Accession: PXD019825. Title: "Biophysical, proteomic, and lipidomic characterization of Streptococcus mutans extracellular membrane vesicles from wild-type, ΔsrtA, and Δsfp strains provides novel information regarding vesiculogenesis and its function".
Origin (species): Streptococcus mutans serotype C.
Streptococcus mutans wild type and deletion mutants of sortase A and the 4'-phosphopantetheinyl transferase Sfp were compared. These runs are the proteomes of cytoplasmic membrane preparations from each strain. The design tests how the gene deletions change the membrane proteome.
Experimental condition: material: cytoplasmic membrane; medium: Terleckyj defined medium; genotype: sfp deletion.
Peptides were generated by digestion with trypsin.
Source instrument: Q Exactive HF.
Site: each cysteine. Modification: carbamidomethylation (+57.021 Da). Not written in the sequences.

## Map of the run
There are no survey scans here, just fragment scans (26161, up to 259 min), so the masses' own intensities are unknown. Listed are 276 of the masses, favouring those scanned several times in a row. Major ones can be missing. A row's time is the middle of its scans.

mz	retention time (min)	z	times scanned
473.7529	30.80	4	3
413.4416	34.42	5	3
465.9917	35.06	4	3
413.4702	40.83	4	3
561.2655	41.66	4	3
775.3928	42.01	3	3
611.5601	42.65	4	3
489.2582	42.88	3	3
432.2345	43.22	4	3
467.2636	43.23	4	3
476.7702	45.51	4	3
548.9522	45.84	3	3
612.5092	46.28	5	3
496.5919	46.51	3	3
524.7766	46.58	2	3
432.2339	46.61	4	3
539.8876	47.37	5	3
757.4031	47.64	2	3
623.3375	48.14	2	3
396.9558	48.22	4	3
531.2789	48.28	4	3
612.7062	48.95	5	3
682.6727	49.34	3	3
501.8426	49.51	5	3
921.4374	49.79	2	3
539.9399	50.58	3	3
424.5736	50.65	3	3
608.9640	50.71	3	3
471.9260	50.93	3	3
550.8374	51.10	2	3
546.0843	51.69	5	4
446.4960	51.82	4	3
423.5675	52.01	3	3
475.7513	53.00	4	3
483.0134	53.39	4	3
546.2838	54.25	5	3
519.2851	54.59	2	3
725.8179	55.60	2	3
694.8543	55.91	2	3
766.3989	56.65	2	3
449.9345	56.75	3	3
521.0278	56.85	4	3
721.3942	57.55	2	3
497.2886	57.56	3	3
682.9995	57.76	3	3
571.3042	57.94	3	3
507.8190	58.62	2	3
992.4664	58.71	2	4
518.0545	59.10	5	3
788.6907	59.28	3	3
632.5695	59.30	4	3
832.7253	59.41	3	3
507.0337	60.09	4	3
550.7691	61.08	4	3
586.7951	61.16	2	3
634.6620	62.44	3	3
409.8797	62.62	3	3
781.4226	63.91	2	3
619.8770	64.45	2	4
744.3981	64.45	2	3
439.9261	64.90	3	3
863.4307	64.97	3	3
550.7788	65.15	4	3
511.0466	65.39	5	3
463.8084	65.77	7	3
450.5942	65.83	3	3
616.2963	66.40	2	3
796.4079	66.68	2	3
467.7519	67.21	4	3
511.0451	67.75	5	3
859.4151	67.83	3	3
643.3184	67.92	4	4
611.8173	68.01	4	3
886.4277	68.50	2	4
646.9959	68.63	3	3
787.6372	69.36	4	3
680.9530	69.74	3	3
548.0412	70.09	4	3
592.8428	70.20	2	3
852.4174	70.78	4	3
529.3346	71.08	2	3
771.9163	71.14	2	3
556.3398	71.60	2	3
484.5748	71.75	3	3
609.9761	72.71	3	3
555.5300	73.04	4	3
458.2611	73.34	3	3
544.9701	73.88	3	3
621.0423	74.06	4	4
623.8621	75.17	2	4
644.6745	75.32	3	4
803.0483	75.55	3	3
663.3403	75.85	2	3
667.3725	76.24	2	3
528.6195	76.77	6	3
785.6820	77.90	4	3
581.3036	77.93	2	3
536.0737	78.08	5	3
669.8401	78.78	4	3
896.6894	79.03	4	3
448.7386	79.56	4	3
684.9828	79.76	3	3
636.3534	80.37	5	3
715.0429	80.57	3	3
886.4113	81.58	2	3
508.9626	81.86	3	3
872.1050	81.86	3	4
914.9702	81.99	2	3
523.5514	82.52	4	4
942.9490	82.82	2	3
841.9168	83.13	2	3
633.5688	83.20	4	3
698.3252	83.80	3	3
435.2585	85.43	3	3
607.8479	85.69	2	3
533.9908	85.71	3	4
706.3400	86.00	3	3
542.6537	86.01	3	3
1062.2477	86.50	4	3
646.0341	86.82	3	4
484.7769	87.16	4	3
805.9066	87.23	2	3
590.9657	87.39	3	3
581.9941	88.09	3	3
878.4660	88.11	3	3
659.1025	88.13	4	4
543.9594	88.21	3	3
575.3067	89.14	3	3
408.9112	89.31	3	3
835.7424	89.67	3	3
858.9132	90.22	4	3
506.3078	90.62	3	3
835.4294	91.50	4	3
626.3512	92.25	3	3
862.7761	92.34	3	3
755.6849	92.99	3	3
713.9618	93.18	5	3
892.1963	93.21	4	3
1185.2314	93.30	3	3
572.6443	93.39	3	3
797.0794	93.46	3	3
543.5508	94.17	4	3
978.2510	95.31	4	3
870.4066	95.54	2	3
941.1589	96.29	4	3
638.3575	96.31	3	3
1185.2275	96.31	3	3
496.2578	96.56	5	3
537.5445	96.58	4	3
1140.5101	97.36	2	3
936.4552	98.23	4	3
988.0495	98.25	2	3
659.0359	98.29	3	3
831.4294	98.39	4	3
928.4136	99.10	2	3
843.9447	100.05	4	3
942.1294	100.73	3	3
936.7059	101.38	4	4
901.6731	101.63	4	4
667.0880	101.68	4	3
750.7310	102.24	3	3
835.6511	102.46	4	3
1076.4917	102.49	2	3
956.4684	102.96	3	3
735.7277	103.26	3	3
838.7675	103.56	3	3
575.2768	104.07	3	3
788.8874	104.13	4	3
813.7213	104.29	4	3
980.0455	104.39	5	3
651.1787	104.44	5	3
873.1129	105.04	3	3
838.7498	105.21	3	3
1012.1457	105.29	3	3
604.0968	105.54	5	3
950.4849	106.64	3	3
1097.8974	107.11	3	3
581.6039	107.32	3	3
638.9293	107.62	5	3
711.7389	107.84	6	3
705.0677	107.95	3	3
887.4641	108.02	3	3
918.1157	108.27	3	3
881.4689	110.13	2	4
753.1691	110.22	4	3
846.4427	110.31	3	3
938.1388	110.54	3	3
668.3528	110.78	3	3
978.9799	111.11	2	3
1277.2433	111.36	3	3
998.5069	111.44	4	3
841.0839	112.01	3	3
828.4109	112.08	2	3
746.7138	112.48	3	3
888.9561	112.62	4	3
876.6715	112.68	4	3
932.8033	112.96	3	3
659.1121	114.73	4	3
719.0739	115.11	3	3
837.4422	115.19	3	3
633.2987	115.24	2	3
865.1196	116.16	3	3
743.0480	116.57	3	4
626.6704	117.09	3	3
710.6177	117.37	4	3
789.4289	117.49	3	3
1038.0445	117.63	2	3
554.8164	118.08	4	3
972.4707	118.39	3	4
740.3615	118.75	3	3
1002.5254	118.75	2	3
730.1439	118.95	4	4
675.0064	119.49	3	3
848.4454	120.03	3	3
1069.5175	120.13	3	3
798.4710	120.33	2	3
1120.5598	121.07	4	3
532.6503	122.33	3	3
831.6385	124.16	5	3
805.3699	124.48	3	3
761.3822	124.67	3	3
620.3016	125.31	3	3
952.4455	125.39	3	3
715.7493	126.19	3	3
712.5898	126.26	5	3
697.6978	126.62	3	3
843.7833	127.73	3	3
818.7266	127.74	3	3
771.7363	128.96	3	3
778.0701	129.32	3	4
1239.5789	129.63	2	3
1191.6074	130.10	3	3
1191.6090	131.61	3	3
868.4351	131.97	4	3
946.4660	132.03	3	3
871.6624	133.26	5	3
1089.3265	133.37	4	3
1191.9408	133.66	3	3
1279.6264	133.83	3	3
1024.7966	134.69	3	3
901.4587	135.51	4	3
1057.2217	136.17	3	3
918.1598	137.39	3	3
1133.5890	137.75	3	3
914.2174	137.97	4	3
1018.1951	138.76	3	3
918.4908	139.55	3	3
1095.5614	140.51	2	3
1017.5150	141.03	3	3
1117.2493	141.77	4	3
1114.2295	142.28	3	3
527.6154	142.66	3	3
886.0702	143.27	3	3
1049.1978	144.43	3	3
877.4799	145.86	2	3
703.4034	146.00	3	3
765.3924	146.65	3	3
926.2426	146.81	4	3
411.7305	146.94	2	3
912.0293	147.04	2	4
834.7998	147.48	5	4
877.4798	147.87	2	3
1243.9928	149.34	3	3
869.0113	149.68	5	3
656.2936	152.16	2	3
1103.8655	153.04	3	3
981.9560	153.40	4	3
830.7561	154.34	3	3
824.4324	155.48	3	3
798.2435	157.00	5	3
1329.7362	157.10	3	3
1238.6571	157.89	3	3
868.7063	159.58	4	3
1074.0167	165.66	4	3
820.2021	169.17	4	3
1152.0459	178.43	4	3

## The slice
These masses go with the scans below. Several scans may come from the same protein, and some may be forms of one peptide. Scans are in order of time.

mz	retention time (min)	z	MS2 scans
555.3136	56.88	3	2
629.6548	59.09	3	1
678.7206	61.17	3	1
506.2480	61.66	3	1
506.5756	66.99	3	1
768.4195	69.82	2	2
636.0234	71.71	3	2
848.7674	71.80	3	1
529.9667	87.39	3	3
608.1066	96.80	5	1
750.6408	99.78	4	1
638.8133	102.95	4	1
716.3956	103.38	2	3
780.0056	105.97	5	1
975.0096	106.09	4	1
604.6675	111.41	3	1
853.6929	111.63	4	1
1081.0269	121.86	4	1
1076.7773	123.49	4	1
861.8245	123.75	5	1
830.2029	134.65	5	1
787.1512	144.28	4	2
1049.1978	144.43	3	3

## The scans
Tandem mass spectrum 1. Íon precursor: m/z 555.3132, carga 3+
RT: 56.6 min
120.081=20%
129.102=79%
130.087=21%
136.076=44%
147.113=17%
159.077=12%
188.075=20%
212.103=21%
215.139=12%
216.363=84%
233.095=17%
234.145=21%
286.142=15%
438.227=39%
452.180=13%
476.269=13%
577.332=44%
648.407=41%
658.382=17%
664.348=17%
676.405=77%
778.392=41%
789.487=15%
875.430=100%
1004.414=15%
Candidates: {"KFTSIVLPNSTSIEK": "99%"}
From: ATP-dependent zinc metalloprotease FtsH (ftsH, Q8DWM7)
Fragment ions: 147.113 y1; 476.269 y4; 664.348 y6; 778.392 y7; 875.430 y8; 438.227 y8²⁺; 577.332 b5; 676.405 b6; 789.487 b7; 129.102 y1-H2O; 130.087 y1-NH3; 658.382 b6-H2O; 648.407 a6; 212.103 PN internal; 120.081 imm. F

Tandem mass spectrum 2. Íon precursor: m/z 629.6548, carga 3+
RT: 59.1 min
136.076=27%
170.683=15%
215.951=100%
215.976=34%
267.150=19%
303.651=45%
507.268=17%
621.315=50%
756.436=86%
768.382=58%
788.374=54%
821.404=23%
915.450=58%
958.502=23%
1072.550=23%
Candidates: {"EIKTNSDLAFFNGTTTK": "90%"}
From: ATP-dependent zinc metalloprotease FtsH (ftsH, Q8DWM7)
Fragment ions: 507.268 y5; 621.315 y6; 768.382 y7; 915.450 y8; 788.374 b7

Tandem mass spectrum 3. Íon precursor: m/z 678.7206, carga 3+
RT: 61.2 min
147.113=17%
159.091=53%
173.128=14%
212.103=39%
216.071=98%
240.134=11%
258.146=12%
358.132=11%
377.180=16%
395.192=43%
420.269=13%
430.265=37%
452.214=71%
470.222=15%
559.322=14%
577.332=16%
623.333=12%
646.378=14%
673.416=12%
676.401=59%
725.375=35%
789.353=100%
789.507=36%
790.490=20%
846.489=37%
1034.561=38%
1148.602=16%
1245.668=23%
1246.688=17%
Relative to scan 1, this peptide measures about 370.22 Da heavier. The peaks in common include that scan's b5, b6 and y1. Moved by the same mass, divided by the ion's charge: that scan's y4 to 846.489 (y7 here), y6 to 1034.561 (y9 here), y7 to 1148.602 (y10 here), y8 to 1245.668 (y11 here), y8²⁺ to 623.333 (y11²⁺ here).
Candidates: {"KFTSIVLPNSTSIEKIEK": "90%"}
From: ATP-dependent zinc metalloprotease FtsH (ftsH, Q8DWM7)
Fragment ions: 147.113 y1; 646.378 y5; 846.489 y7; 1034.561 y9; 1148.602 y10; 1245.668 y11; 623.333 y11²⁺; 577.332 b5; 676.401 b6; 258.146 y2-H2O; 559.322 b5-H2O

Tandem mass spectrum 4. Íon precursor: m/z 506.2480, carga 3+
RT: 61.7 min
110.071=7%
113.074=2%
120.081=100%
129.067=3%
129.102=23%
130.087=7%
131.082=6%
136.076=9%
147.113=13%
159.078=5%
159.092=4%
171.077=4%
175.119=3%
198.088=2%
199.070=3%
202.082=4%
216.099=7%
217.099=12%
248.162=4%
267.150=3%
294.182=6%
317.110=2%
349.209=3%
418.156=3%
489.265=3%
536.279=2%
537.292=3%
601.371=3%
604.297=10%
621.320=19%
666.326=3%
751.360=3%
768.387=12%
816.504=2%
Compared with scan 2, this peptide measures about 370.22 Da lighter. The peaks in common include that scan's y6 and y7. Shifted by that mass: scan 2's b7 to 418.156 (b4 here).
Candidates: {"TNSDLAFFNGTTTK": "99%"}
From: ATP-dependent zinc metalloprotease FtsH (ftsH, Q8DWM7)
Fragment ions: 147.113 y1; 248.162 y2; 349.209 y3; 621.320 y6; 768.387 y7; 216.099 b2; 418.156 b4; 129.102 y1-H2O; 130.087 y1-NH3; 489.265 y5-H2O; 604.297 y6-NH3; 751.360 y7-NH3; 198.088 b2-H2O; 199.070 b2-NH3; 131.082 GT-CO internal; 159.078 GT internal; 202.082 NS internal; 317.110 NSD internal; 120.081 imm. F

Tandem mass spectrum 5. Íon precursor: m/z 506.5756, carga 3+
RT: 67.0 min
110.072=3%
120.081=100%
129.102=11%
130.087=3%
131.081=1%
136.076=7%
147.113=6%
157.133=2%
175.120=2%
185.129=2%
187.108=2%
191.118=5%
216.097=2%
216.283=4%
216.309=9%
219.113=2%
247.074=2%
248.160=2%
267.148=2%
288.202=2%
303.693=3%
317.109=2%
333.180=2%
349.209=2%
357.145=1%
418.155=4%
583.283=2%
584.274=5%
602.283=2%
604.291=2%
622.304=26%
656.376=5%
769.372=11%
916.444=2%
Against scan 4, this peptide measures about 0.98 Da heavier. Shared peaks include that scan's b2, b4, y1, y2 and y3. Moved by the same mass: scan 4's y6 to 622.304, y7 to 769.372.
Candidates: {"TNSDLAFFN[Deamidated]GTTTK": "95%"}
From: ATP-dependent zinc metalloprotease FtsH (ftsH, Q8DWM7)
Fragment ions: 147.113 y1; 248.160 y2; 349.209 y3; 622.304 y6; 769.372 y7; 916.444 y8; 216.097 b2; 418.155 b4; 602.283 b6; 129.102 y1-H2O; 130.087 y1-NH3; 604.291 y6-H2O; 584.274 b6-H2O; 157.133 LA-CO internal; 185.129 LA internal; 191.118 AF-CO internal; 219.113 AF internal; 317.109 NSD internal; 120.081 imm. F

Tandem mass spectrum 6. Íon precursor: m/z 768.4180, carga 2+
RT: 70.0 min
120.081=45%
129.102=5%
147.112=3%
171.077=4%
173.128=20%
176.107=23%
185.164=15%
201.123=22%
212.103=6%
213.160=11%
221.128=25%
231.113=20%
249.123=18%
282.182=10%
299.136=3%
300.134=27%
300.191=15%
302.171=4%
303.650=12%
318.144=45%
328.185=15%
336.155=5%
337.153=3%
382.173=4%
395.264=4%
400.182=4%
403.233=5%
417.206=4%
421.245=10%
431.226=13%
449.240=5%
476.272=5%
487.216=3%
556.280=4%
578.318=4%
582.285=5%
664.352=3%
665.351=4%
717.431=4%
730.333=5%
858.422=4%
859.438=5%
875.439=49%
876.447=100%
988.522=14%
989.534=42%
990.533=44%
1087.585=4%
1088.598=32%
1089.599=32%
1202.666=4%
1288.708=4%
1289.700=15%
Relative to scan 1, the neutral mass is about 128.10 Da lighter. Recurring here: scan 1's y1, y4, y6 and y8. Shifted by that mass: scan 1's b5 to 449.240 (b4 here).
Candidates: {"FTSIVLPNSTSIEK": "99%"}
From: ATP-dependent zinc metalloprotease FtsH (ftsH, Q8DWM7)
Fragment ions: 147.112 y1; 476.272 y4; 664.352 y6; 875.439 y8; 988.522 y9; 1087.585 y10; 249.123 b2; 336.155 b3; 449.240 b4; 129.102 y1-H2O; 858.422 y8-NH3; 231.113 b2-H2O; 318.144 b3-H2O; 431.226 b4-H2O; 221.128 a2; 421.245 a4; 282.182 SIV-H2O internal; 299.136 PNS internal; 300.191 SIV internal; 302.171 TSI internal; 400.182 PNST internal; 487.216 PNSTS internal; 120.081 imm. F

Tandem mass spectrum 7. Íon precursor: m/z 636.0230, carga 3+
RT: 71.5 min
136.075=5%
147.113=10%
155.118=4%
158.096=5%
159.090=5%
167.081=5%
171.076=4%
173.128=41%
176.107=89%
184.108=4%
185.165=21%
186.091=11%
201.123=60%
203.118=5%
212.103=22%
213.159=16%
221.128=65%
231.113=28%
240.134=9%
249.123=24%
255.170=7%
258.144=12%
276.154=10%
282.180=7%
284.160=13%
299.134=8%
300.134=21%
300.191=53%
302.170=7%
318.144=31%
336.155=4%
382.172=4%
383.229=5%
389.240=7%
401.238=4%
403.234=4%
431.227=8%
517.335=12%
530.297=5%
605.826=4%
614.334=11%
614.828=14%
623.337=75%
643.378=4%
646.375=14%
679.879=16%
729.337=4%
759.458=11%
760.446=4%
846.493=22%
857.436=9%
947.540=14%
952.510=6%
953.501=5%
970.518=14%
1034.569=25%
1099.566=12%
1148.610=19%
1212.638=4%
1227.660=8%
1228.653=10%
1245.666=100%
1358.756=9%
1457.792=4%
Relative to scan 3, this peptide measures about 128.09 Da lighter. The peaks in common include scan 3's y1, y5, y7, y9, y10, y11 and y11²⁺.
Candidates: {"FTSIVLPNSTSIEKIEK": "99%"}
From: ATP-dependent zinc metalloprotease FtsH (ftsH, Q8DWM7)
Fragment ions: 147.113 y1; 276.154 y2; 389.240 y3; 517.335 y4; 646.375 y5; 759.458 y6; 846.493 y7; 947.540 y8; 1034.569 y9; 1148.610 y10; 1245.666 y11; 623.337 y11²⁺; 1358.756 y12; 679.879 y12²⁺; 249.123 b2; 336.155 b3; 258.144 y2-H2O; 1227.660 y11-H2O; 1228.653 y11-NH3; 614.334 y11-H2O²⁺; 614.828 y11-NH3²⁺; 231.113 b2-H2O; 318.144 b3-H2O; 431.227 b4-H2O; 530.297 b5-H2O; 643.378 b6-H2O; 221.128 a2; 173.128 SI-CO internal; 184.108 PN-CO internal; 185.165 IV-CO internal; 201.123 SI internal; 212.103 PN internal; 213.159 IV internal; 282.180 SIV-H2O internal; 284.160 TSI-H2O internal; 299.134 PNS internal; 300.191 SIV internal; 302.170 TSI internal; 401.238 TSIV internal

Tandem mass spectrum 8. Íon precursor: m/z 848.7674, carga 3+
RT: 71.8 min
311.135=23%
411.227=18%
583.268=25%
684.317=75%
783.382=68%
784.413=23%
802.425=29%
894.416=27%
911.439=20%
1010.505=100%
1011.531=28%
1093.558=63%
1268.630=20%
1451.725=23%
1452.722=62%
Candidates: {"SGDIKSITYQPSGSIVQVTGDYTK": "90%"}
From: ATP-dependent zinc metalloprotease FtsH (ftsH, Q8DWM7)
Fragment ions: 583.268 y5; 684.317 y6; 783.382 y7; 911.439 y8; 1010.505 y9; 1451.725 y14; 802.425 b8; 894.416 y8-NH3; 784.413 b8-H2O

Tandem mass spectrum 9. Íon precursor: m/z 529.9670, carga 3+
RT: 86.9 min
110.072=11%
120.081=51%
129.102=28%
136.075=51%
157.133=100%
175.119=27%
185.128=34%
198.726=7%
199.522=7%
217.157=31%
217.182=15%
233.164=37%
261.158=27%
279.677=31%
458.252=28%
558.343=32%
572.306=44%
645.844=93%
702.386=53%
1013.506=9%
Candidates: {"AIIFIDEIDAVGRR": "90%"}
From: ATP-dependent zinc metalloprotease FtsH (ftsH, Q8DWM7)
Fragment ions: 175.119 y1; 558.343 y5; 279.677 y5²⁺; 458.252 y8²⁺; 572.306 y10²⁺; 645.844 y11²⁺; 702.386 y12²⁺; 185.128 b2; 1013.506 y9-NH3; 157.133 a2; 233.164 IF-CO internal; 261.158 IF internal; 120.081 imm. F

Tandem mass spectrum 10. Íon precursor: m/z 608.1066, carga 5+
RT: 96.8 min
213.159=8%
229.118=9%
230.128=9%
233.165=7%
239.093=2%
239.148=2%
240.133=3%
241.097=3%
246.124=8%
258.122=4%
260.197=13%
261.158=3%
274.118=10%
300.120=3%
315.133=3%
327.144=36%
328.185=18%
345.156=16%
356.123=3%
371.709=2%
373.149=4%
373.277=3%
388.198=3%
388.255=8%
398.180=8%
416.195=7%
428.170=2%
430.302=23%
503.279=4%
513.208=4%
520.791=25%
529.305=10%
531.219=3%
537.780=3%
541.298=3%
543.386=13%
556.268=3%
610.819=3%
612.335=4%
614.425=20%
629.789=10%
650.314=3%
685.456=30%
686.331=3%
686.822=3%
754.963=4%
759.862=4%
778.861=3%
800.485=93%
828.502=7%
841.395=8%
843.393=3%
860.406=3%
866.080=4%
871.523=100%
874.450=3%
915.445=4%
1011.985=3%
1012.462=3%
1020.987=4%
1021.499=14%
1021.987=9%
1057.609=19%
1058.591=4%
Candidates: {"VIDLPSDQKPYVYFIFAQDQKDLQK, carrying a calcium ion in place of two protons (+37.947 Da) at an undetermined site": "40%", "none of these": "60%"}
From: Amino acid ABC transporter substrate-binding protein (IGS65_008915, A0AAX1K2E1), if the peptide is right
Fragment ions: 388.255 y3; 503.279 y4; 629.789 y10²⁺; 686.331 y11²⁺; 759.862 y12²⁺; 841.395 y13²⁺; 1020.987 y16²⁺; 866.080 y21³⁺; 213.159 b2; 328.185 b3; 371.709 y6-NH3²⁺; 1011.985 y16-H2O²⁺; 1012.462 y16-NH3²⁺

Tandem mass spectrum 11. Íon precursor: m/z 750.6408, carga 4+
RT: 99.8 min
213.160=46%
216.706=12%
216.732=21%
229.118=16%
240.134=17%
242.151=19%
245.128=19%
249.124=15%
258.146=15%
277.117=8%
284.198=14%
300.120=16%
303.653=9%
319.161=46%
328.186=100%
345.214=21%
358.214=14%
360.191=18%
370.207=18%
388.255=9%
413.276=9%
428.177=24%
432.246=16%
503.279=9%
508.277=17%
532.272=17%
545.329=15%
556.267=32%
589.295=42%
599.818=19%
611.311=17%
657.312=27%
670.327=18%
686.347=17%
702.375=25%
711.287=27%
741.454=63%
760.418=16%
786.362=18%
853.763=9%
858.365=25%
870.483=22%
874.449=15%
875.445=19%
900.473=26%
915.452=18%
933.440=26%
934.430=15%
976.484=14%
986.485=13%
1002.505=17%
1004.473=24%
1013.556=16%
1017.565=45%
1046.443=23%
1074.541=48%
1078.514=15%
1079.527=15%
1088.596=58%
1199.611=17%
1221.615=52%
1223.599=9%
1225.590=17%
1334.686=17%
Candidates: {"VIDLPSDQKPYVYFIFAQDQ[Deamidated]KDLQK": "90%"}
From: Amino acid ABC transporter substrate-binding protein (IGS65_008915, A0AAX1K2E1)
Fragment ions: 388.255 y3; 503.279 y4; 760.418 y6; 875.445 y7; 1074.541 y9; 1221.615 y10; 611.311 y10²⁺; 1334.686 y11; 1002.505 y16²⁺; 853.763 y21³⁺; 213.160 b2; 328.186 b3; 258.146 y2-NH3; 986.485 y8-NH3; 300.120 PSD internal; 360.191 PYV internal; 428.177 PSDQ internal; 556.267 PSDQK internal

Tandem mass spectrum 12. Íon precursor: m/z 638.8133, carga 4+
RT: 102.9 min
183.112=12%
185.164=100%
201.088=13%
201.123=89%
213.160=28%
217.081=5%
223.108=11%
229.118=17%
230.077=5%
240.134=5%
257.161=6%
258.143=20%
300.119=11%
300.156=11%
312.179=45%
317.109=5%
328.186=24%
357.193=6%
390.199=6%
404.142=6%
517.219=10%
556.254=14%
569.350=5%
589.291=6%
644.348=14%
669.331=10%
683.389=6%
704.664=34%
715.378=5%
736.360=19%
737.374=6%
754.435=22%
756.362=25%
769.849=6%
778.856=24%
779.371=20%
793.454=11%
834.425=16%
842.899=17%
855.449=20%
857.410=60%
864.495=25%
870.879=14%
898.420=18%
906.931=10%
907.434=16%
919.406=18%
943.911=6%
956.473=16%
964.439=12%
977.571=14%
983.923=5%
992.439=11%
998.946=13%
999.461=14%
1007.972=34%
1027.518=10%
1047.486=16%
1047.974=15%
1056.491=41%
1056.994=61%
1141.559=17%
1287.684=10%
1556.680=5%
Candidates: unknown

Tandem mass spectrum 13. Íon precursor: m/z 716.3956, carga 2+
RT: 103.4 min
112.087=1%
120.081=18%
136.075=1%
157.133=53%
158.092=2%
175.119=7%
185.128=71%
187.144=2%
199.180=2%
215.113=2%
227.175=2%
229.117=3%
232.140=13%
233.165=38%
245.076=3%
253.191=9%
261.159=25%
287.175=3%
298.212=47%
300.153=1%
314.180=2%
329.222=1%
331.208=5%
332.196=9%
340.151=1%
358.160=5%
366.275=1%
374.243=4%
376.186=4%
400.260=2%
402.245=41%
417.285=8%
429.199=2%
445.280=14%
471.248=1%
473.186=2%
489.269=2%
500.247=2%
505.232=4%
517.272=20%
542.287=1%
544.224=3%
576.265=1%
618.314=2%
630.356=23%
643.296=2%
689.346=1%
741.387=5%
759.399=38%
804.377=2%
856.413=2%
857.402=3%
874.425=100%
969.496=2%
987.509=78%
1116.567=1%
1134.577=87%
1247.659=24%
Relative to scan 9, the neutral mass is about 156.10 Da lighter. Recurring here: scan 9's b2 and y1. Shifted by that mass: scan 9's y5 to 402.245 (y4 here).
Candidates: {"AIIFIDEIDAVGR": "99%"}
From: ATP-dependent zinc metalloprotease FtsH (ftsH, Q8DWM7)
Fragment ions: 175.119 y1; 232.140 y2; 331.208 y3; 402.245 y4; 517.272 y5; 630.356 y6; 759.399 y7; 874.425 y8; 987.509 y9; 1134.577 y10; 1247.659 y11; 185.128 b2; 298.212 b3; 445.280 b4; 158.092 y1-NH3; 215.113 y2-NH3; 314.180 y3-NH3; 500.247 y5-NH3; 741.387 y7-H2O; 856.413 y8-H2O; 857.402 y8-NH3; 429.199 y8-NH3²⁺; 969.496 y9-H2O; 1116.567 y10-H2O; 157.133 a2; 417.285 a4; 199.180 II-CO internal; 227.175 II internal; 229.117 ID internal; 233.165 IF-CO internal; 245.076 DE internal; 261.159 IF internal; 300.153 IDA internal; 340.151 IDE-H2O internal; 358.160 IDE internal; 374.243 IIF internal; 376.186 FID internal; 473.186 DEID internal; 489.269 IFID internal; 505.232 FIDE internal; 112.087 imm. R-NH3; 120.081 imm. F

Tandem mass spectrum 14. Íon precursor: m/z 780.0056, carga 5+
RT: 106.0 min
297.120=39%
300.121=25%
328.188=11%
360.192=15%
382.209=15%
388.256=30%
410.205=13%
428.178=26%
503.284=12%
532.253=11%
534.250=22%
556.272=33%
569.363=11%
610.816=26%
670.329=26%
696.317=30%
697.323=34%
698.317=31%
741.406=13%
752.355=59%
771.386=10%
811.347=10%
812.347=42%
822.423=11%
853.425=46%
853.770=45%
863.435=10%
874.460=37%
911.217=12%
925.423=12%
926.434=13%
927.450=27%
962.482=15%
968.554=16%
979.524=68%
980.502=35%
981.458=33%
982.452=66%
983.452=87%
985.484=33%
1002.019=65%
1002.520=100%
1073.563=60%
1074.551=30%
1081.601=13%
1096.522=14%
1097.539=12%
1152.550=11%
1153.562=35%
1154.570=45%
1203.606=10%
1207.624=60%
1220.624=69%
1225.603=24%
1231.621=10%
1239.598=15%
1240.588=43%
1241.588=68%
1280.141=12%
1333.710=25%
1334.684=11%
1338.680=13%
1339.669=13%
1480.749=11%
Candidates: {"EQGLDNLKVIDLPSDQKPYVYFIFAQDQKDLQK": "90%"}
From: Amino acid ABC transporter substrate-binding protein (IGS65_008915, A0AAX1K2E1)
Fragment ions: 388.256 y3; 503.284 y4; 874.460 y7; 1002.520 y8; 1073.563 y9; 1220.624 y10; 610.816 y10²⁺; 1333.710 y11; 822.423 y13²⁺; 1002.019 y16²⁺; 853.425 y21³⁺; 1338.680 b23²⁺; 985.484 y8-NH3; 1203.606 y10-NH3; 863.435 y14-NH3²⁺; 297.120 b3-H2O; 410.205 b4-H2O; 752.355 b7-H2O; 979.524 b9-H2O; 980.502 b9-NH3; 1207.624 b11-H2O; 300.121 PSD internal; 328.188 VID internal; 360.192 PYV internal; 428.178 PSDQ internal; 556.272 PSDQK internal

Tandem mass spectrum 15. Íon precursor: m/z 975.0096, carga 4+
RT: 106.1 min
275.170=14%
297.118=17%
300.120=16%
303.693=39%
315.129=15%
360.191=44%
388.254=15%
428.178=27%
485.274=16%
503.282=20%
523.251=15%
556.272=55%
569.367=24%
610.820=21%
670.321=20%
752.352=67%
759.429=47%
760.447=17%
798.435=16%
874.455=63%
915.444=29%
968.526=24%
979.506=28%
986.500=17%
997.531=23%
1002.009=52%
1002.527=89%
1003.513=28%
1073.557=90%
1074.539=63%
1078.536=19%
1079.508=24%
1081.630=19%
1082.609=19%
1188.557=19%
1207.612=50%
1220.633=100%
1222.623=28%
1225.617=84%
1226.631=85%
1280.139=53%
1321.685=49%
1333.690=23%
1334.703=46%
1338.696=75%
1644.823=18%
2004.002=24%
Candidates: {"EQGLDNLKVIDLPSDQKPYVYFIFAQDQKDLQK picked at isotope +1": "85%", "EQGLDNLKVIDLPSDQ[Deamidated]KPYVYFIFAQDQKDLQK": "5%"}
From: Amino acid ABC transporter substrate-binding protein (IGS65_008915, A0AAX1K2E1)
Fragment ions (top candidate): 275.170 y2; 388.254 y3; 503.282 y4; 759.429 y6; 874.455 y7; 1002.527 y8; 1073.557 y9; 1220.633 y10; 610.820 y10²⁺; 1333.690 y11; 1002.009 y16²⁺; 315.129 b3; 997.531 b9; 1338.696 b23²⁺; 485.274 y4-H2O; 1222.623 y20-NH3²⁺; 297.118 b3-H2O; 752.352 b7-H2O; 979.506 b9-H2O; 1207.612 b11-H2O; 1321.685 b12-NH3; 300.120 PSD internal; 360.191 PYV internal; 428.178 PSDQ internal; 523.251 PYVY internal; 556.272 PSDQK internal; 670.321 PYVYF internal; 1334.703 y11 iso1

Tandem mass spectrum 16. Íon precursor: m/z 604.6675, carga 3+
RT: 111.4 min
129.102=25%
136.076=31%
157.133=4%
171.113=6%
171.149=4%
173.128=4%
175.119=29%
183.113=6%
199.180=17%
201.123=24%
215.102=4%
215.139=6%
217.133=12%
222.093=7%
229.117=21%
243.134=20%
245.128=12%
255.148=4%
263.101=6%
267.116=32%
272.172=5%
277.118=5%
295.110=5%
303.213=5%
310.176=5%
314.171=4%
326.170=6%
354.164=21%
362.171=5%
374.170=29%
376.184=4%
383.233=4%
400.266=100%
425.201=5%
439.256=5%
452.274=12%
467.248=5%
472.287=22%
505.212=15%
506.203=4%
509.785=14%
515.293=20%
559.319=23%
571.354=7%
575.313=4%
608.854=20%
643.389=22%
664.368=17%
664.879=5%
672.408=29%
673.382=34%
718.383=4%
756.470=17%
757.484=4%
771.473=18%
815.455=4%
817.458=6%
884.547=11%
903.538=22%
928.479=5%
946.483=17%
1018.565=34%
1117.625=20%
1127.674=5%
Candidates: {"[Gln->pyro-Glu]-QELIEVVDFLKDPKR": "99%"}
From: ATP-dependent zinc metalloprotease FtsH (ftsH, Q8DWM7)
Fragment ions: 175.119 y1; 303.213 y2; 400.266 y3; 515.293 y4; 643.389 y5; 756.470 y6; 903.538 y7; 452.274 y7²⁺; 1018.565 y8; 509.785 y8²⁺; 1117.625 y9; 559.319 y9²⁺; 608.854 y10²⁺; 673.382 y11²⁺; 354.164 b3; 467.248 b4; 664.368 y11-H2O²⁺; 326.170 a3; 439.256 a4; 201.123 EV-CO internal; 215.102 VD internal; 215.139 EL-CO internal; 229.117 EV internal; 243.134 EL internal; 263.101 DF internal; 314.171 VVD internal; 362.171 VDF internal; 376.184 DFL internal
Probable second peptide in the scan: MYEFLDKLVTVSLPR (3+, m/z 604.33): 272.172 y2; 295.110 b2; 472.287 y4; 571.354 y5; 771.473 y7; 1127.674 y10

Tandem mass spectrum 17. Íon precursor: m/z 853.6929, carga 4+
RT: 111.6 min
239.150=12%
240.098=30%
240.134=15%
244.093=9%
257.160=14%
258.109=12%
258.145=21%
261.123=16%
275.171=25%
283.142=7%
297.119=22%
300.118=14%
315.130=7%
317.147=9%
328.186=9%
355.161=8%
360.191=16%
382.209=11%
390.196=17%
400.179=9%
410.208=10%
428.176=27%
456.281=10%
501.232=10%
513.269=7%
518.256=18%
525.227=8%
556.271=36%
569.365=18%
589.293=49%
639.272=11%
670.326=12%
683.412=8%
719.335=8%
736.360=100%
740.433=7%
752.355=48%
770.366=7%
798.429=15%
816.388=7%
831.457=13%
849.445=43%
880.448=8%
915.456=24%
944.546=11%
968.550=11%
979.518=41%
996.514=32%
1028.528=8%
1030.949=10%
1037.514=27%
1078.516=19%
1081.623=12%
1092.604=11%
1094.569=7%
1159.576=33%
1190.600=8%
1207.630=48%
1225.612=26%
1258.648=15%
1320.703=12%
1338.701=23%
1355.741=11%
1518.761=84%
Candidates: {"EQGLDNLKVIDLPSDQKPYVYFIFAQDQK": "99%"}
From: Amino acid ABC transporter substrate-binding protein (IGS65_008915, A0AAX1K2E1)
Fragment ions: 275.171 y2; 390.196 y3; 518.256 y4; 589.293 y5; 736.360 y6; 849.445 y7; 996.514 y8; 1159.576 y9; 1258.648 y10; 1518.761 y12; 1037.514 y17²⁺; 258.109 b2; 315.130 b3; 770.366 b7; 257.160 y2-H2O; 258.145 y2-NH3; 501.232 y4-NH3; 719.335 y6-NH3; 240.098 b2-H2O; 297.119 b3-H2O; 525.227 b5-H2O; 639.272 b6-H2O; 752.355 b7-H2O; 880.448 b8-H2O; 979.518 b9-H2O; 1092.604 b10-H2O; 1207.630 b11-H2O; 1320.703 b12-H2O; 244.093 DQ internal; 261.123 PY internal; 300.118 PSD internal; 328.186 VID internal; 360.191 PYV internal; 400.179 GLDN internal; 410.208 VYF internal; 428.176 PSDQ internal; 456.281 KVID internal; 556.271 PSDQK internal; 670.326 PYVYF internal

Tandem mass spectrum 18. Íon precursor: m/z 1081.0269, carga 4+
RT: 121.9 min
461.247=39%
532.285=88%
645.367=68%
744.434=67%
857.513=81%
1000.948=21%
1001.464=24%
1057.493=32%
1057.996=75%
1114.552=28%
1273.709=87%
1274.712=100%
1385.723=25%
Candidates: {"RGAGM[Oxidation]GGGNDEREQTLNQLLIEMDGFEGNENIIVIAATNR picked at isotope +2": "20%", "RGAGM[Oxidation]GGGNDEREQTLNQLLIEMDGFEGN[Deamidated]ENIIVIAATNR picked at isotope +1": "15%", "RGAGM[Oxidation]GGGNDEREQTLN[Deamidated]QLLIEMDGFEGNENIIVIAATNR picked at isotope +1": "5%", "RGAGM[Oxidation]GGGN[Deamidated]DEREQTLNQLLIEMDGFEGNENIIVIAATNR picked at isotope +1": "5%", "none of these": "55%"}
From: ATP-dependent zinc metalloprotease FtsH (ftsH, Q8DWM7), if the peptide is right
Fragment ions (top candidate): 461.247 y4; 532.285 y5; 645.367 y6; 744.434 y7; 857.513 y8; 1000.948 b19²⁺; 1057.493 b20²⁺; 1385.723 y25-NH3²⁺; 1057.996 b20²⁺ iso1

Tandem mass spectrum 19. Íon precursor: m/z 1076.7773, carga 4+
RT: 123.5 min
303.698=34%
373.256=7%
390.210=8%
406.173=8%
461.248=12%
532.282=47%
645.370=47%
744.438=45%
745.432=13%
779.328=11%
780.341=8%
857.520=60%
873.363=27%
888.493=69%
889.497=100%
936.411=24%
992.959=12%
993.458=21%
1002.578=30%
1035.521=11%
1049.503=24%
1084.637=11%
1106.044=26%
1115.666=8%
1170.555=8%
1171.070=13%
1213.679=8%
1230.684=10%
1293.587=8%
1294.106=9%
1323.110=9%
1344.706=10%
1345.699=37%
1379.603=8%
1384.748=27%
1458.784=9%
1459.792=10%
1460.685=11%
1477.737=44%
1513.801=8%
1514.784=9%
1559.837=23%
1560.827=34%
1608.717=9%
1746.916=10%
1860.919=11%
Candidates: {"RGAGMGGGNDEREQTLNQLLIEMDGFEGNENIIVIAATNR picked at isotope +1": "90%"}
From: ATP-dependent zinc metalloprotease FtsH (ftsH, Q8DWM7)
Fragment ions: 390.210 y3; 461.248 y4; 532.282 y5; 645.370 y6; 744.438 y7; 857.520 y8; 1084.637 y10; 1213.679 y11; 1384.748 y13; 1513.801 y14; 873.363 b10; 936.411 b18²⁺; 992.959 b19²⁺; 1049.503 b20²⁺; 1106.044 b21²⁺; 1170.555 b22²⁺; 1293.587 b24²⁺; 993.458 b19²⁺ iso1

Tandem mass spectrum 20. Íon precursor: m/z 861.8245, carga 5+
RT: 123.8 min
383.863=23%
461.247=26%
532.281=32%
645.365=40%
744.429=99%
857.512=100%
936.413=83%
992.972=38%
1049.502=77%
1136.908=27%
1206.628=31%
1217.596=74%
Candidates: {"RGAGMGGGNDEREQTLNQLLIEMDGFEGNENIIVIAATNR picked at isotope +2": "55%", "none of these": "45%"}
From: ATP-dependent zinc metalloprotease FtsH (ftsH, Q8DWM7), if the peptide is right
Fragment ions: 461.247 y4; 532.281 y5; 645.365 y6; 744.429 y7; 857.512 y8; 936.413 b18²⁺; 992.972 b19²⁺; 1049.502 b20²⁺

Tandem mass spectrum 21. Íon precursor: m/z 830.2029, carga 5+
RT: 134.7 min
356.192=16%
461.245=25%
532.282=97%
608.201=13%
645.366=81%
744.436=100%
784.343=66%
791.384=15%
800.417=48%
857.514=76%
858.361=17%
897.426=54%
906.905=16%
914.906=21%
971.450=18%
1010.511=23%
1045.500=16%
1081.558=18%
Candidates: {"GAGMGGGNDEREQTLNQLLIEMDGFEGNENIIVIAATNR": "60%", "none of these": "40%"}
From: ATP-dependent zinc metalloprotease FtsH (ftsH, Q8DWM7), if the peptide is right
Fragment ions: 461.245 y4; 532.282 y5; 645.366 y6; 744.436 y7; 857.514 y8; 858.361 b17²⁺; 914.906 b18²⁺; 971.450 b19²⁺; 356.192 LNQ internal

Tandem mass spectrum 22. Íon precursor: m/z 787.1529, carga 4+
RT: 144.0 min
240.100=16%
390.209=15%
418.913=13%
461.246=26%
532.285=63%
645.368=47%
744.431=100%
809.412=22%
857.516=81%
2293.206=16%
Candidates: {"EQTLNQLLIEMDGFEGNENIIVIAATNR": "60%", "none of these": "40%"}
From: ATP-dependent zinc metalloprotease FtsH (ftsH, Q8DWM7), if the peptide is right
Fragment ions: 390.209 y3; 461.246 y4; 532.285 y5; 645.368 y6; 744.431 y7; 857.516 y8; 240.100 b2-H2O; 809.412 b7-H2O

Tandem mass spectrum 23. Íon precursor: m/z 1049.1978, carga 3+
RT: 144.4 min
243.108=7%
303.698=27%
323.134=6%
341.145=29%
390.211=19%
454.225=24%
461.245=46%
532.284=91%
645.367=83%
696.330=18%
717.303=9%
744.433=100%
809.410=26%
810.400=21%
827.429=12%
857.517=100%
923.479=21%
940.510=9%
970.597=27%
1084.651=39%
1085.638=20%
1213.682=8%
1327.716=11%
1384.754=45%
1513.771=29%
Candidates: {"EQTLNQLLIEMDGFEGNENIIVIAATNR": "99%"}
From: ATP-dependent zinc metalloprotease FtsH (ftsH, Q8DWM7)
Fragment ions: 390.211 y3; 461.245 y4; 532.284 y5; 645.367 y6; 744.433 y7; 857.517 y8; 970.597 y9; 1084.651 y10; 1213.682 y11; 1327.716 y12; 1384.754 y13; 1513.771 y14; 827.429 b7; 940.510 b8; 341.145 b3-H2O; 454.225 b4-H2O; 696.330 b6-H2O; 809.410 b7-H2O; 810.400 b7-NH3; 923.479 b8-NH3; 243.108 NQ internal

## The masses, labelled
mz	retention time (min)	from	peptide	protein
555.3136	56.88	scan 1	KFTSIVLPNSTSIEK	ftsH
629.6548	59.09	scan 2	EIKTNSDLAFFNGTTTK	ftsH
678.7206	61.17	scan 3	KFTSIVLPNSTSIEKIEK	ftsH
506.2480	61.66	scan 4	TNSDLAFFNGTTTK	ftsH
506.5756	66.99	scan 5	TNSDLAFFN[Deamidated]GTTTK	ftsH
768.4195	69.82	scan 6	FTSIVLPNSTSIEK	ftsH
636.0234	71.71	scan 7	FTSIVLPNSTSIEKIEK	ftsH
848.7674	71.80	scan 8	SGDIKSITYQPSGSIVQVTGDYTK	ftsH
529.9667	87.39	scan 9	AIIFIDEIDAVGRR	ftsH
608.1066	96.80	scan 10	VIDLPSDQKPYVYFIFAQDQKDLQK plus a calcium ion in place of two protons (+37.947 Da), site not determined (only a guess)	Amino acid ABC transporter substrate-binding protein (A0AAX1K2E1), if the peptide is right
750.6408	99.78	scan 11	VIDLPSDQKPYVYFIFAQDQ[Deamidated]KDLQK	Amino acid ABC transporter substrate-binding protein (A0AAX1K2E1)
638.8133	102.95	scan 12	unknown	-
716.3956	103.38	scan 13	AIIFIDEIDAVGR	ftsH
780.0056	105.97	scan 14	EQGLDNLKVIDLPSDQKPYVYFIFAQDQKDLQK	Amino acid ABC transporter substrate-binding protein (A0AAX1K2E1)
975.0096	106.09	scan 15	EQGLDNLKVIDLPSDQKPYVYFIFAQDQKDLQK picked at isotope +1	Amino acid ABC transporter substrate-binding protein (A0AAX1K2E1)
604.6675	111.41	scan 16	[Gln->pyro-Glu]-QELIEVVDFLKDPKR	ftsH
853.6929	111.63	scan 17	EQGLDNLKVIDLPSDQKPYVYFIFAQDQK	Amino acid ABC transporter substrate-binding protein (A0AAX1K2E1)
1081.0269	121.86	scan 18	RGAGM[Oxidation]GGGNDEREQTLNQLLIEMDGFEGNENIIVIAATNR picked at isotope +2 (only a guess)	ftsH, if the peptide is right
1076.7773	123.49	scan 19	RGAGMGGGNDEREQTLNQLLIEMDGFEGNENIIVIAATNR picked at isotope +1	ftsH
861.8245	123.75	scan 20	RGAGMGGGNDEREQTLNQLLIEMDGFEGNENIIVIAATNR picked at isotope +2 (uncertain)	ftsH, if the peptide is right
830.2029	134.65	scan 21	GAGMGGGNDEREQTLNQLLIEMDGFEGNENIIVIAATNR (uncertain)	ftsH, if the peptide is right
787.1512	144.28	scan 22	EQTLNQLLIEMDGFEGNENIIVIAATNR (uncertain)	ftsH, if the peptide is right
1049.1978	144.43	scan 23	EQTLNQLLIEMDGFEGNENIIVIAATNR	ftsH

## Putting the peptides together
- Scans 1, 2, 3, 4, 5, 6, 7, 8, 9, 13, 16, 19 and 23: 12 peptides of ATP-dependent zinc metalloprotease FtsH (ftsH, Q8DWM7). These scans cover residues 52-75, 78-94, 97-114, 196-210 and 280-333 of its 656 residues. Scans 18, 20, 21 and 22 may belong here too.
- Scans 11, 14, 15 and 17: 3 peptides of Amino acid ABC transporter substrate-binding protein (IGS65_008915, A0AAX1K2E1). These scans cover residues 200-232 of its 267 residues. Scan 10 may belong here too.